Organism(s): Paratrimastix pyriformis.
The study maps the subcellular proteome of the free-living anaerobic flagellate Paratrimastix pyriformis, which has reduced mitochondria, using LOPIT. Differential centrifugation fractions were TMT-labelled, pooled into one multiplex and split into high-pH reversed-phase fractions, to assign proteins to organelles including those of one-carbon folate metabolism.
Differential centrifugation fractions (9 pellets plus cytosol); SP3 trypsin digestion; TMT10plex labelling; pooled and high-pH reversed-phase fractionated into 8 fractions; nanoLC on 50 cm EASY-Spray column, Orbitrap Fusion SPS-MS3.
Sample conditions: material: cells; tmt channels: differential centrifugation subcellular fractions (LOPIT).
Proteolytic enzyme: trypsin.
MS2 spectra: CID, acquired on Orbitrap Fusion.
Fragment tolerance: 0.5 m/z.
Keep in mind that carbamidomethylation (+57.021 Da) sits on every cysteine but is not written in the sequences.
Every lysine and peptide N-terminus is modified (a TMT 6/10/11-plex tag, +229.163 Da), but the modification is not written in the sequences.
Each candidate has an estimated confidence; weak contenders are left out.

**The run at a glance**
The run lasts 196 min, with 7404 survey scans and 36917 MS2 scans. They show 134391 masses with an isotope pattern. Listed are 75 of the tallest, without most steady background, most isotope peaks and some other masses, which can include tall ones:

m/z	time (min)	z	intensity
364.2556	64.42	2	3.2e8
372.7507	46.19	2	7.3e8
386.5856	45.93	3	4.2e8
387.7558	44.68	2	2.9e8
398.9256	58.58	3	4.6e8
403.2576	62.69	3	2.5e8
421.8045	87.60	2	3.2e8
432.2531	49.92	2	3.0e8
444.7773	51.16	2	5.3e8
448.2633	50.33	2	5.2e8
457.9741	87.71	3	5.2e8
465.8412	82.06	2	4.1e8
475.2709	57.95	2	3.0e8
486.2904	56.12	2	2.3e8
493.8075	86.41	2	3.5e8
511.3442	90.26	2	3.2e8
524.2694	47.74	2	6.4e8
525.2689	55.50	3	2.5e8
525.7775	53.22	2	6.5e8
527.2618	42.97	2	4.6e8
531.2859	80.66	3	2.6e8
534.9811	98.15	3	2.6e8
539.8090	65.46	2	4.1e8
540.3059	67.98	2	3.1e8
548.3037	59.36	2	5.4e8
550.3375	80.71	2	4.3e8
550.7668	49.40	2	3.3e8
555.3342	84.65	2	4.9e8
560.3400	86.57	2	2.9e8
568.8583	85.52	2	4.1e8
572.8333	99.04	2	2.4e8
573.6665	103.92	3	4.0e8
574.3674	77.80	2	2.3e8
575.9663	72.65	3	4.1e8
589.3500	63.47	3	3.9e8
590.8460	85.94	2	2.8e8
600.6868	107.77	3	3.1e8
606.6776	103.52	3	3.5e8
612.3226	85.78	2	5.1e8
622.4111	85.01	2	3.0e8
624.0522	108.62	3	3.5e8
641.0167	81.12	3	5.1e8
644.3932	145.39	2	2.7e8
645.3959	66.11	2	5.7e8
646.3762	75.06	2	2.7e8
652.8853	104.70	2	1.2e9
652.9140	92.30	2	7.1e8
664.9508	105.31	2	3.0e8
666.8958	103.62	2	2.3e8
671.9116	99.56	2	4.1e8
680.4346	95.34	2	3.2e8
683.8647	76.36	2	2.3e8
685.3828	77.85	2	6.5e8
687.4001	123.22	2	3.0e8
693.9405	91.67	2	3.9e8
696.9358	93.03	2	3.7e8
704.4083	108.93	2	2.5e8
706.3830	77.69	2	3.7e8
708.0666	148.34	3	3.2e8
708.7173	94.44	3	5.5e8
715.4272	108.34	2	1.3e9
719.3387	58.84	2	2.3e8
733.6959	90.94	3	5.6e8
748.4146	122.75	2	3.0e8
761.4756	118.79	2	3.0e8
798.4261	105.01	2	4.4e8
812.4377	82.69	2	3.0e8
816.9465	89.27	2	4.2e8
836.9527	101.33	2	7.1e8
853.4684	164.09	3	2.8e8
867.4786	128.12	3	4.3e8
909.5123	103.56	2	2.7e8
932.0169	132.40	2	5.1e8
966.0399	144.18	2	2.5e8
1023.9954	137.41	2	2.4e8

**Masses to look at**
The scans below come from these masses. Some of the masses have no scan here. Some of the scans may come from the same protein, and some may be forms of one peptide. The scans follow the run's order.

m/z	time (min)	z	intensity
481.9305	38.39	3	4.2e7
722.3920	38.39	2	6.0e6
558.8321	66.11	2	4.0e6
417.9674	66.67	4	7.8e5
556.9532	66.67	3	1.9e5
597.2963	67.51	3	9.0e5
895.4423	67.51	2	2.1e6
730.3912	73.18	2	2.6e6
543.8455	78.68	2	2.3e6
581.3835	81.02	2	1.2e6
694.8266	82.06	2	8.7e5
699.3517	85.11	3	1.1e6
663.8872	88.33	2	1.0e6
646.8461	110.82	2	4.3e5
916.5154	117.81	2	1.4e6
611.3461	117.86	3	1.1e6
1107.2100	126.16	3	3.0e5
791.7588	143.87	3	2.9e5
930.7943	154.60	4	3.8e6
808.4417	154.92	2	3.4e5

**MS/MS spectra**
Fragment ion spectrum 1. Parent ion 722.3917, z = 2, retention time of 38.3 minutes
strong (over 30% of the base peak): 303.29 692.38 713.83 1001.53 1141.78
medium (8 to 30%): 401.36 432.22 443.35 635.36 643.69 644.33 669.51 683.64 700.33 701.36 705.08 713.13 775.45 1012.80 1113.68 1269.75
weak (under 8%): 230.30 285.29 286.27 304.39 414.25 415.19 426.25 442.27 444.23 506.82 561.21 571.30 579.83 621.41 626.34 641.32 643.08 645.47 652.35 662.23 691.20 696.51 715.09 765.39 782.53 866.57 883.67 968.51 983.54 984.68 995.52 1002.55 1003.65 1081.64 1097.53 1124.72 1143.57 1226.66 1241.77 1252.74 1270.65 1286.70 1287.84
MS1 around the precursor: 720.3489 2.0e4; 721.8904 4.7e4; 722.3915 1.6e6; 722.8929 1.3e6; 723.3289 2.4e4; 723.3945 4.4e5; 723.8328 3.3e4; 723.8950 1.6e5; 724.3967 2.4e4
Assigned peaks:
- 303.29: y2 +QR
- 432.22: y3 +E
- 561.21: y4 +E
- 775.45: y6 +LT
- 1001.53: y8 +PE
- 443.35: b2 +GR
- 669.51: b4 +PE
- 782.53: b5 +L
- 883.67: b6 +T
- 1012.80: b7 +E
- 506.82: b7++
- 1141.78: b8 +E
- 1269.75: b9 +Q
- 635.36: b9++
- 285.29: y2-H2O
- 286.27: y2-NH3
- 414.25: y3-H2O
- 644.33: y5-H2O
- 983.54: y8-H2O
- 426.25: b2-NH3
- 652.35: b4-NH3
- 866.57: b6-NH3
- 995.52: b7-NH3
- 1124.72: b8-NH3
- 1252.74: b9-NH3
- 1113.68: a8
- 1241.77: a9
- 713.83: prec-H2O++
- 444.23: b2 isotope
- 645.47: y5-H2O isotope
- 1002.55: y8 isotope
- 1270.65: b9 isotope
What it could be:
* GRPELTEEQR [near certain, 99%]

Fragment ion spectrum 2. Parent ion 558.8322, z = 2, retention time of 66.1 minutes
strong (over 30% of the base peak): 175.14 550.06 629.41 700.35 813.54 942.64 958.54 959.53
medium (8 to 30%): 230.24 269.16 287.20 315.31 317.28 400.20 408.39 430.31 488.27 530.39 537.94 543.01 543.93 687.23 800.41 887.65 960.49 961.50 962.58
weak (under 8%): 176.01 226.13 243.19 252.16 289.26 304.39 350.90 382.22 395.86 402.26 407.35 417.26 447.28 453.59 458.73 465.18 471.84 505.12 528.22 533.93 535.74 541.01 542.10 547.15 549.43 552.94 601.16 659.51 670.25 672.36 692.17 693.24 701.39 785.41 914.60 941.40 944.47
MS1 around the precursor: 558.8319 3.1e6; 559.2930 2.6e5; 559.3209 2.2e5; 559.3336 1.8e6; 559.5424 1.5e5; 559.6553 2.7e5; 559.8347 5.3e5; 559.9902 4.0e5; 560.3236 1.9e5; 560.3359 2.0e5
Assigned peaks:
- 175.14: y1 +R
- 417.26: y3 +IE
- 488.27: y4 +A
- 800.41: y7 +LQA
- 317.28: b1 +S
- 430.31: b2 +L
- 629.41: b4 +QA
- 700.35: b5 +A
- 813.54: b6 +I
- 942.64: b7 +E
- 287.20: y2-NH3
- 400.20: y3-NH3
- 289.26: a1
- 402.26: a2
- 530.39: a3
- 914.60: a7
- 550.06: prec-H2O++
- 701.39: b5 isotope
What it could be:
* SLQAAIER [very likely, 95%]

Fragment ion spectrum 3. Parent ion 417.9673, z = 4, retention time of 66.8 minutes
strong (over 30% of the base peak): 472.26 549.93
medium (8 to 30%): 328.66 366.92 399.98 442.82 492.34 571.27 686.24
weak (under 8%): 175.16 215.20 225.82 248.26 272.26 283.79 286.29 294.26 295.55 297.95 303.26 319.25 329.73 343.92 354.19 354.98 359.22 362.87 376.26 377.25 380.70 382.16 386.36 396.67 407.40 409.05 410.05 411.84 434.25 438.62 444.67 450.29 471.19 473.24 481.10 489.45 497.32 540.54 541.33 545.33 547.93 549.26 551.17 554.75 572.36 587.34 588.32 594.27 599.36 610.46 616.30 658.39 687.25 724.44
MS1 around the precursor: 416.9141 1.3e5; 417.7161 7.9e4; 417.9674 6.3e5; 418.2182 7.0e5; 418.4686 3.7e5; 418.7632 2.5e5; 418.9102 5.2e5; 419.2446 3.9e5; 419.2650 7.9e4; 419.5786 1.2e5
Assigned peaks:
- 303.26: y3 +GAR
- 450.29: y4 +F
- 587.34: y5 +H
- 362.87: y6++ +H
- 442.82: y7++ +C
- 492.34: y8++ +V
- 328.66: y8+++
- 549.93: y9++ +D
- 366.92: y9+++
- 599.36: y10++ +V
- 399.98: y10+++
- 359.22: b1 +E
- 472.26: b2 +L
- 571.27: b3 +V
- 686.24: b4 +D
- 610.46: b8++
- 572.36: b3 isotope
- 588.32: y5 isotope
- 687.25: b4 isotope
What it could be:
* ELVDVCHHFGAR [near certain, 99%]

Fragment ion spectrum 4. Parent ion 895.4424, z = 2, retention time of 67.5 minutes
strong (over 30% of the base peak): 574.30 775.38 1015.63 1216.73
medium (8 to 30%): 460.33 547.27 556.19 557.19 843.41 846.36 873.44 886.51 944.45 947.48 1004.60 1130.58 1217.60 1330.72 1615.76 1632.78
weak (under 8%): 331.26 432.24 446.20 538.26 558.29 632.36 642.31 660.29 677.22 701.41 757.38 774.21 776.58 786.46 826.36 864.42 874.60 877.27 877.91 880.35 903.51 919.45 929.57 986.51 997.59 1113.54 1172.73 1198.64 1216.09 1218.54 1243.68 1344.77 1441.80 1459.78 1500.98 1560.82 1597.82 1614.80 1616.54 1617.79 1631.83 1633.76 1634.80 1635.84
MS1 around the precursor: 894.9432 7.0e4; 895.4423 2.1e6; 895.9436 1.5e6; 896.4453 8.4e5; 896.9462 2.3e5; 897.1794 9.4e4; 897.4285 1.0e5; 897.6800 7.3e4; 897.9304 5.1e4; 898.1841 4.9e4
Assigned peaks:
- 446.20: y4
- 574.30: y5 +Q
- 786.46: y7 +PD
- 843.41: y8 +G
- 944.45: y9 +T
- 1015.63: y10 +A
- 1130.58: y11 +D
- 1243.68: y12 +L
- 1330.72: y13 +S
- 1459.78: y14 +E
- 331.26: b1 +T
- 460.33: b2 +E
- 547.27: b3 +S
- 660.29: b4 +L
- 775.38: b5 +D
- 846.36: b6 +A
- 947.48: b7 +T
- 1004.60: b8 +G
- 1216.73: b10 +PD
- 1344.77: b11 +Q
- 1500.98: b13 +GV
- 1615.76: b14 +D
- 556.19: y5-H2O
- 826.36: y8-NH3
- 997.59: y10-H2O
- 1113.54: y11-NH3
- 1441.80: y14-H2O
- 642.31: b4-H2O
- 757.38: b5-H2O
- 929.57: b7-H2O
- 986.51: b8-H2O
- 1198.64: b10-H2O
- 1597.82: b14-H2O
- 432.24: a2
- 632.36: a4
- 919.45: a7
- 886.51: prec-H2O++
- 776.58: b5 isotope
- 1217.60: b10 isotope
What it could be:
* TESLDATGPDQGVDR [near certain, 99%]

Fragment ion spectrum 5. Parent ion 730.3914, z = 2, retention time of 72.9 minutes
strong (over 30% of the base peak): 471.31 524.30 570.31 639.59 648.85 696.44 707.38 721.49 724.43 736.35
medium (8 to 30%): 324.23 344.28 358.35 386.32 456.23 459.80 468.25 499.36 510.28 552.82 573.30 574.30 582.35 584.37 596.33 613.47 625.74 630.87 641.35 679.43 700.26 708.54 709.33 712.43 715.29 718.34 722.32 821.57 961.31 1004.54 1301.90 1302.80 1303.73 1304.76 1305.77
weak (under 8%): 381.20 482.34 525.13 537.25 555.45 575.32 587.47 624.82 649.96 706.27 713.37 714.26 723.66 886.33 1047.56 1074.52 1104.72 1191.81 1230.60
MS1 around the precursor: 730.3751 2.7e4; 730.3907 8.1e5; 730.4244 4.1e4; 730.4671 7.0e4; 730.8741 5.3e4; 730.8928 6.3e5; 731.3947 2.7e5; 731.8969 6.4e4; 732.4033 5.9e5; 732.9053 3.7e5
Assigned peaks:
- 736.35: y7
- 961.31: y9 +PQ
- 1074.52: y10 +L
- 386.32: b1 +R
- 499.36: b2 +L
- 596.33: b3 +P
- 724.43: b4 +Q
- 821.57: b5 +P
- 459.80: b6++ +P
- 1047.56: b7 +E
- 524.30: b7++
- 1104.72: b8 +G
- 552.82: b8++
- 1191.81: b9 +S
- 718.34: y7-H2O
- 482.34: b2-NH3
- 707.38: b4-NH3
- 358.35: a1
- 471.31: a2
- 696.44: a4
- 721.49: prec-H2O++
- 708.54: b4-NH3 isotope
What it could be:
* RLPQPPEGSSY [near certain, 99%]

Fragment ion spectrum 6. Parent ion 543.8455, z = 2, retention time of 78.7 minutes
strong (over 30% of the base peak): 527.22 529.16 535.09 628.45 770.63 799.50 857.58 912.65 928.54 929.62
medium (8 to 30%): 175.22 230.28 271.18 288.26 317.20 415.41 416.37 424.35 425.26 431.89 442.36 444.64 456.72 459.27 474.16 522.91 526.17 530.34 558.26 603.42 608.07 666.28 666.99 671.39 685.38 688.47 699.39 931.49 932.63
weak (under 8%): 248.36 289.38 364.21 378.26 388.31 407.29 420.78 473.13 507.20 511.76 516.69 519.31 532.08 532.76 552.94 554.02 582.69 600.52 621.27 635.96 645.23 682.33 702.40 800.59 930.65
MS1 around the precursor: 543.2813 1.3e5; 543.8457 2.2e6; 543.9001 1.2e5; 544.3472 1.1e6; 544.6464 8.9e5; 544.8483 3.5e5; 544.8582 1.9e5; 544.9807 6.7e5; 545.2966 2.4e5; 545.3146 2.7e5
Assigned peaks:
- 175.22: y1 +R
- 288.26: y2 +L
- 459.27: y4 +GN
- 230.28: y4++
- 558.26: y5 +V
- 671.39: y6 +L
- 770.63: y7 +V
- 317.20: b1 +S
- 416.37: b2 +V
- 529.16: b3 +L
- 628.45: b4 +V
- 685.38: b5 +G
- 799.50: b6 +N
- 912.65: b7 +L
- 271.18: y2-NH3
- 388.31: a2
- 600.52: a4
- 535.09: prec-H2O++
- 530.34: b3 isotope
- 800.59: b6 isotope
What it could be:
* SVLVGNLR [near certain, 99%]

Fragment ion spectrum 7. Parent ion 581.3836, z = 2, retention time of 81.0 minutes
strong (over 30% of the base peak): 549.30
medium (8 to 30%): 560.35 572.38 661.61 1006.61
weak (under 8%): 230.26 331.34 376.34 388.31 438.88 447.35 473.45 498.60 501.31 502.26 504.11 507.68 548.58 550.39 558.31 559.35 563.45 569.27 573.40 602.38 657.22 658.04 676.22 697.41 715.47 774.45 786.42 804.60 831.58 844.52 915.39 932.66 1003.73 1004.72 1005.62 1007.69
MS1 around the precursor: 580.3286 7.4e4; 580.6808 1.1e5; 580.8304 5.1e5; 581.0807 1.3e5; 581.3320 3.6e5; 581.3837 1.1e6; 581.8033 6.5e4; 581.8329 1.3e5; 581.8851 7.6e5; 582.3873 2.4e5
Assigned peaks:
- 376.34: y1 +K
- 447.35: y2 +A
- 560.35: y3 +L
- 661.61: y4 +T
- 831.58: y6 +GL
- 388.31: b2 +TG
- 501.31: b3 +L
- 602.38: b4 +T
- 715.47: b5 +L
- 786.42: b6 +A
- 473.45: a3
- 572.38: prec-H2O++
- 502.26: b3 isotope
What it could be:
* TGLTLAK [near certain, 99%]

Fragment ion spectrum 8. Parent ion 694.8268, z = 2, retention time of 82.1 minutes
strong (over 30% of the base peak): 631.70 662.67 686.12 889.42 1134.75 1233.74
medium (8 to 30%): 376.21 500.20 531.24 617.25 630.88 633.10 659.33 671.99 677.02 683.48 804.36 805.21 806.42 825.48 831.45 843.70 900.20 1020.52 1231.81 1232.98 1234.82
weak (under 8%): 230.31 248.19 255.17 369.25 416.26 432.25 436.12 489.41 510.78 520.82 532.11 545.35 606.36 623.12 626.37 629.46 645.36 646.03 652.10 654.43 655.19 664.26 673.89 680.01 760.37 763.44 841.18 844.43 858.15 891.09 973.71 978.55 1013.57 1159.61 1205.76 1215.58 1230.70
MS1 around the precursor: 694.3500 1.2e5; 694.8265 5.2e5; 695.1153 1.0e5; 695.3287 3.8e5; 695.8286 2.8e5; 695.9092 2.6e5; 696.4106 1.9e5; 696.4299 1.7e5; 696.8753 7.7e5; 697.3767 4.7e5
Assigned peaks: none
What it could be: not identified

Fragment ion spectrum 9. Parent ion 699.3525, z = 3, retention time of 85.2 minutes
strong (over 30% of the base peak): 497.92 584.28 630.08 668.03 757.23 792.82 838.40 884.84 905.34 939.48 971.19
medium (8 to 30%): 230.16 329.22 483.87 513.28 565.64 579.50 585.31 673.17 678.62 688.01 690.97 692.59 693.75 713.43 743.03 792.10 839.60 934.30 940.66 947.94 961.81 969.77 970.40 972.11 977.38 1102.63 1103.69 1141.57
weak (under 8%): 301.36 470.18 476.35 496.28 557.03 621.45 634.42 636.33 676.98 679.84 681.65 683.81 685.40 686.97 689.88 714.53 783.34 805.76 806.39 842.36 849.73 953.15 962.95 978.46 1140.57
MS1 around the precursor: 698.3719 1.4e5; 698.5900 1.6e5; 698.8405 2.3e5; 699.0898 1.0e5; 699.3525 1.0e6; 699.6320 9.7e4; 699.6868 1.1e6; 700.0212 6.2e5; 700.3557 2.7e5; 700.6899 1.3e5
Assigned peaks:
- 513.28: y4
- 584.28: y5 +A
- 713.43: y6 +E
- 842.36: y7 +E
- 939.48: y8 +P
- 470.18: y8++
- 1102.63: y9 +Y
- 630.08: y10++ +R
- 884.84: y14++
- 329.22: b1 +V
- 476.35: b2 +F
- 636.33: b3 +C
- 838.40: b5 +SD
- 497.92: b6++ +R
- 579.50: b7++ +Y
- 692.59: b9++ +PE
- 757.23: b10++ +E
- 792.82: b11++ +A
- 905.34: b13++ +PQ
- 961.81: b14++ +L
- 496.28: y4-NH3
- 977.38: b6-NH3
- 1140.57: b7-NH3
- 783.34: b11-H2O++
- 301.36: a1
- 585.31: y5 isotope
- 714.53: y6 isotope
- 839.60: b5 isotope
- 940.66: y8 isotope
- 978.46: b6-NH3 isotope
What it could be:
* VFCSDRYPEEAPQLR [near certain, 99%]

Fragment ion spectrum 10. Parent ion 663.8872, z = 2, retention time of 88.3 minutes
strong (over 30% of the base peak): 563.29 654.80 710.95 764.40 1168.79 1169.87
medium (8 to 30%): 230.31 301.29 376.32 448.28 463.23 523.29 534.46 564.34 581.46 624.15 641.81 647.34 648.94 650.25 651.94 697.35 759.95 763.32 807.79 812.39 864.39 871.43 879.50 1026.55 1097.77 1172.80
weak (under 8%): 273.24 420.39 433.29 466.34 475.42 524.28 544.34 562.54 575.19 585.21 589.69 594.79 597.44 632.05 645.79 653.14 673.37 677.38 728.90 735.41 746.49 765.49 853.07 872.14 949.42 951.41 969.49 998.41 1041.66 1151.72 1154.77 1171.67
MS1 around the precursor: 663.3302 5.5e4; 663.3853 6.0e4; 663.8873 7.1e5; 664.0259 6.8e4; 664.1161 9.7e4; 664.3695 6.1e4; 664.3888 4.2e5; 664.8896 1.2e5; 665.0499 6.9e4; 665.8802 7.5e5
Assigned peaks:
- 376.32: y1 +K
- 463.23: y2 +S
- 564.34: y3 +T
- 677.38: y4 +L
- 764.40: y5 +S
- 879.50: y6 +D
- 1026.55: y7 +F
- 301.29: b1 +A
- 448.28: b2 +F
- 563.29: b3 +D
- 650.25: b4 +S
- 763.32: b5 +L
- 864.39: b6 +T
- 951.41: b7 +S
- 746.49: y5-H2O
- 273.24: a1
- 420.39: a2
- 735.41: a5
- 654.80: prec-H2O++
- 765.49: y5 isotope
What it could be:
* AFDSLTSK [near certain, 99%]

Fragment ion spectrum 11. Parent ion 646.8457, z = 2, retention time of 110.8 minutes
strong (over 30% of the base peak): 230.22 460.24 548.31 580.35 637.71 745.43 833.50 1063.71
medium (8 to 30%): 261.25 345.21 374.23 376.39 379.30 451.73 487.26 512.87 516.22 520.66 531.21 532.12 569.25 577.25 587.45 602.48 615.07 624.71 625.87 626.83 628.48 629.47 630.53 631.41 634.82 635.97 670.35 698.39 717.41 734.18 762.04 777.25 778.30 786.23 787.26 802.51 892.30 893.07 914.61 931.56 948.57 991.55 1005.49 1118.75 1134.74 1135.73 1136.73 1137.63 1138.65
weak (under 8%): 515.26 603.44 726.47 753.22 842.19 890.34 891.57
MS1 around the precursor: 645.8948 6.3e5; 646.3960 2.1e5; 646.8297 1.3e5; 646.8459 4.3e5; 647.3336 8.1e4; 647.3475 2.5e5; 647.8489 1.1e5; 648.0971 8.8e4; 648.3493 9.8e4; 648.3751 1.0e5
Assigned peaks:
- 548.31: y4
- 833.50: y6 +WV
- 948.57: y7 +D
- 345.21: b1 +D
- 460.24: b2 +D
- 745.43: b4 +WV
- 1005.49: b6 +PY
- 717.41: a4
- 637.71: prec-H2O++
What it could be:
* DDWVPYIR [near certain, 98%]

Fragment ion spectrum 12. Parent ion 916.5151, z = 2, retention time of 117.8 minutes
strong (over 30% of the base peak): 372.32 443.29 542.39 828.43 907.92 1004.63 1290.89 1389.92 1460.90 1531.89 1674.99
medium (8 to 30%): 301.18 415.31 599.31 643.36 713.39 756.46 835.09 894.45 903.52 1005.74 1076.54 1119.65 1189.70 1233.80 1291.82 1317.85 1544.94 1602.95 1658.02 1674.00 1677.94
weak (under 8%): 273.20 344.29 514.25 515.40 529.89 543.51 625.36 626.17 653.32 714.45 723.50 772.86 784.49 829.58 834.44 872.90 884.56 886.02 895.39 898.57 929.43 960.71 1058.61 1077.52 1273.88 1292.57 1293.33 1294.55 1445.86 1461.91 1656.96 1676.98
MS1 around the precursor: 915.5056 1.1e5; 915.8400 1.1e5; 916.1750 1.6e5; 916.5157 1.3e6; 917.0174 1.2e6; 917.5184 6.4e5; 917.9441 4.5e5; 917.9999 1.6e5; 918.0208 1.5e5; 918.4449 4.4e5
Assigned peaks:
- 515.40: y4
- 643.36: y5 +Q
- 756.46: y6 +L
- 903.52: y7 +F
- 1004.63: y8 +T
- 1119.65: y9 +D
- 1233.80: y10 +N
- 1290.89: y11 +G
- 1389.92: y12 +V
- 1460.90: y13 +A
- 1531.89: y14 +A
- 301.18: b1 +A
- 372.32: b2 +A
- 443.29: b3 +A
- 542.39: b4 +V
- 599.31: b5 +G
- 713.39: b6 +N
- 828.43: b7 +D
- 929.43: b8 +T
- 1076.54: b9 +F
- 1189.70: b10 +L
- 1317.85: b11 +Q
- 1445.86: b12 +Q
- 1544.94: b13 +V
- 1658.02: b14 +I
- 625.36: y5-H2O
- 1058.61: b9-H2O
- 273.20: a1
- 344.29: a2
- 415.31: a3
- 514.25: a4
- 907.92: prec-H2O++
- 543.51: b4 isotope
- 714.45: b6 isotope
- 829.58: b7 isotope
- 1005.74: y8 isotope
- 1077.52: b9 isotope
- 1291.82: y11 isotope
- 1461.91: y13 isotope
What it could be:
* AAAVGNDTFLQQVIR [near certain, 99%]

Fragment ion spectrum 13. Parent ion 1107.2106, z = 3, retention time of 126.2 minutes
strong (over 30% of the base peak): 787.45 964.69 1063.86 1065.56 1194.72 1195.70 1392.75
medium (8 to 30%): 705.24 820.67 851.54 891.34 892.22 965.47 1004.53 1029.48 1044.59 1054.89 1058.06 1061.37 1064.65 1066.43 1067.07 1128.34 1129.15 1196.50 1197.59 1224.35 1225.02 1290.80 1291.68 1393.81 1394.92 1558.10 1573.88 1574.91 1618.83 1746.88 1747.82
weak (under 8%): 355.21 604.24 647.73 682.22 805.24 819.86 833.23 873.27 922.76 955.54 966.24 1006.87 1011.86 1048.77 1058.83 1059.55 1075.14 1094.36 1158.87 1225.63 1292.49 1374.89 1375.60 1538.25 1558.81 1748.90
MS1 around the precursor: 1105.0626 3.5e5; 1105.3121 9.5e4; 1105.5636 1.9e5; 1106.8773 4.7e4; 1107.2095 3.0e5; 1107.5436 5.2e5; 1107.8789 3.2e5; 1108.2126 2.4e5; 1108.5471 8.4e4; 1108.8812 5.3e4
Assigned peaks:
- 604.24: y5
- 1004.53: y9
- 1290.80: y12 +GQT
- 1573.88: y15 +PSV
- 851.54: y16++ +Q
- 964.69: y18++ +PE
- 1063.86: y20++ +PT
- 1128.34: y21++ +E
- 1065.56: b7
- 1194.72: b8 +E
- 1392.75: b10 +PT
- 1618.83: b12 +PE
- 1746.88: b13 +Q
- 922.76: b14++ +P
- 1158.87: b19++
- 955.54: y18-H2O++
- 1375.60: b10-NH3
- 787.45: y15++ or b5-H2O
- 1066.43: b7 isotope
- 1195.70: b8 isotope
- 1393.81: b10 isotope
- 1574.91: y15 isotope
- 1747.82: b13 isotope
What it could be:
* MNSQDFIEPTPEQPSVGQTIADTCVVAR [very likely, 90%]

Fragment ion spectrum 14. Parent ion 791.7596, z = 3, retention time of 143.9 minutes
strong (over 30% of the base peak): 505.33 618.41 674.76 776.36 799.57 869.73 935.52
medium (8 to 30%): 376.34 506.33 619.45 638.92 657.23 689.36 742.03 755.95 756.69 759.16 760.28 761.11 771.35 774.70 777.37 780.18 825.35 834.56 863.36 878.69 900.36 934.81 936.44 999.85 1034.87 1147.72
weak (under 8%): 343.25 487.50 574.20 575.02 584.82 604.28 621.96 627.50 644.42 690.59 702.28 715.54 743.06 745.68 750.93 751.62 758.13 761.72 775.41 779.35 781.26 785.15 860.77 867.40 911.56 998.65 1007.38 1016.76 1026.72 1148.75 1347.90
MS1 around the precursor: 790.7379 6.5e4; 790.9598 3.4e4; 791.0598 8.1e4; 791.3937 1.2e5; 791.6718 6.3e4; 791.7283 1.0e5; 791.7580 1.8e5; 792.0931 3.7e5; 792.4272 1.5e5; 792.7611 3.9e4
Assigned peaks:
- 376.34: y1 +K
- 505.33: y2 +E
- 618.41: y3 +I
- 689.36: y4 +A
- 776.36: y5 +S
- 863.36: y6 +S
- 1026.72: y7 +Y
- 343.25: b1 +I
- 1147.72: b8
- 638.92: b9++ +E
- 1347.90: b10 +A
- 674.76: b10++
- 755.95: b11++ +Y
- 799.57: b12++ +S
- 878.69: b14++ +SA
- 934.81: b15++ +I
- 999.85: b16++ +E
- 869.73: b14-H2O++
- 506.33: y2 isotope
- 619.45: y3 isotope
- 777.37: y5 isotope
- 1148.75: b8 isotope
What it could be:
* ITQFEEGIEAYSSAIEK [near certain, 99%]

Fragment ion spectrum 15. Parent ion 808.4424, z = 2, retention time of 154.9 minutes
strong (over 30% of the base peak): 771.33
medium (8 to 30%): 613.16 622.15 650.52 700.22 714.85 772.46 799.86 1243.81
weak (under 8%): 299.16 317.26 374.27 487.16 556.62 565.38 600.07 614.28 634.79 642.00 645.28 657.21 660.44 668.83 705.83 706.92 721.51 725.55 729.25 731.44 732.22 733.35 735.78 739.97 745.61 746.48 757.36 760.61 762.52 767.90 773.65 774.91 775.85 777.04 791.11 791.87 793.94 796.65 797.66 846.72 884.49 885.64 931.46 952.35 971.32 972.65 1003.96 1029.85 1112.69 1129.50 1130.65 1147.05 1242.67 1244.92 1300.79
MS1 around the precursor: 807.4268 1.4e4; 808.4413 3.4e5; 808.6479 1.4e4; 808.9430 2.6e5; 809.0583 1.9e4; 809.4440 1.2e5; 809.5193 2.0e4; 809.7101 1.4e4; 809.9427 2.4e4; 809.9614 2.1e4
Assigned peaks:
- 374.27: y4
- 487.16: y5 +I
- 645.28: y7 +GT
- 771.33: b5
- 884.49: b6 +L
- 1129.50: b9 +SGT
- 1242.67: b10 +I
- 299.16: y3-H2O
- 772.46: b5 isotope
What it could be:
* SPLDELSGTIGQIG [near certain, 99%]

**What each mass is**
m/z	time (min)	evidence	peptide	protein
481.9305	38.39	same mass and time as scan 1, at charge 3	GRPELTEEQR	Cell division control protein 31 (A0ABQ8UY08)
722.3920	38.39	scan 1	GRPELTEEQR	Cell division control protein 31 (A0ABQ8UY08)
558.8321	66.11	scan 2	SLQAAIER	Ion-transporting P-type ATPase (A0ABQ8UP26)
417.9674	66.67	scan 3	ELVDVCHHFGAR	NADH:flavin oxidoreductase (A0ABQ8UQ89)
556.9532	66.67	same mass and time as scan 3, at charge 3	ELVDVCHHFGAR	NADH:flavin oxidoreductase (A0ABQ8UQ89)
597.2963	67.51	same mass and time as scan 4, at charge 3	TESLDATGPDQGVDR	Ion-transporting P-type ATPase (A0ABQ8UP26)
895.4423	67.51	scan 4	TESLDATGPDQGVDR	Ion-transporting P-type ATPase (A0ABQ8UP26)
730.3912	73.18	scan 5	RLPQPPEGSSY	Ubiquitin-conjugating enzyme (A0ABQ8UAI9)
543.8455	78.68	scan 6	SVLVGNLR	Ion-transporting P-type ATPase (A0ABQ8UP26)
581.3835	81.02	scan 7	TGLTLAK	NADH:flavin oxidoreductase (A0ABQ8UQ89)
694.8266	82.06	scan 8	not assigned	-
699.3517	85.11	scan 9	VFCSDRYPEEAPQLR	Ubiquitin-conjugating enzyme (A0ABQ8UAI9)
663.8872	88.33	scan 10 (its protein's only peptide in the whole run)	AFDSLTSK	F-box domain-containing protein (A0ABQ8URL0) (rests on one peptide)
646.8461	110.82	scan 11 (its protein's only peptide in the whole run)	DDWVPYIR	Uncharacterized protein (A0ABQ8UW77) (rests on one peptide)
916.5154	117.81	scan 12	AAAVGNDTFLQQVIR	Ion-transporting P-type ATPase (A0ABQ8UP26)
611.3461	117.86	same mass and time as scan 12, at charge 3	AAAVGNDTFLQQVIR	Ion-transporting P-type ATPase (A0ABQ8UP26)
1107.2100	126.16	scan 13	MNSQDFIEPTPEQPSVGQTIADTCVVAR	NADH:flavin oxidoreductase (A0ABQ8UQ89)
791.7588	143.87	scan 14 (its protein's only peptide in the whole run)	ITQFEEGIEAYSSAIEK	Intraflagellar Transport Protein 20 (A0ABQ8UU25) (rests on one peptide)
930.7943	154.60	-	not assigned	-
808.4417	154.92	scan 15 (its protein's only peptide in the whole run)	SPLDELSGTIGQIG	Protein YIF1 (A0ABQ8UNL5) (rests on one peptide)

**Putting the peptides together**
- Scans 2, 4, 6 and 12: 4 peptides of Ion-transporting P-type ATPase (PAPYR_2775, A0ABQ8UP26). These scans cover residues 34-48, 628-635, 931-945 and 1153-1160 of its 1404 residues.
- Scans 3, 7 and 13: 3 peptides of NADH:flavin oxidoreductase (PAPYR_2387, A0ABQ8UQ89). These scans cover residues 90-101, 213-240 and 264-270 of its 368 residues.
- Scans 5 and 9: 2 peptides of Ubiquitin-conjugating enzyme (PAPYR_10118, A0ABQ8UAI9). These scans cover residues 63-77 and 126-136 of its 136 residues.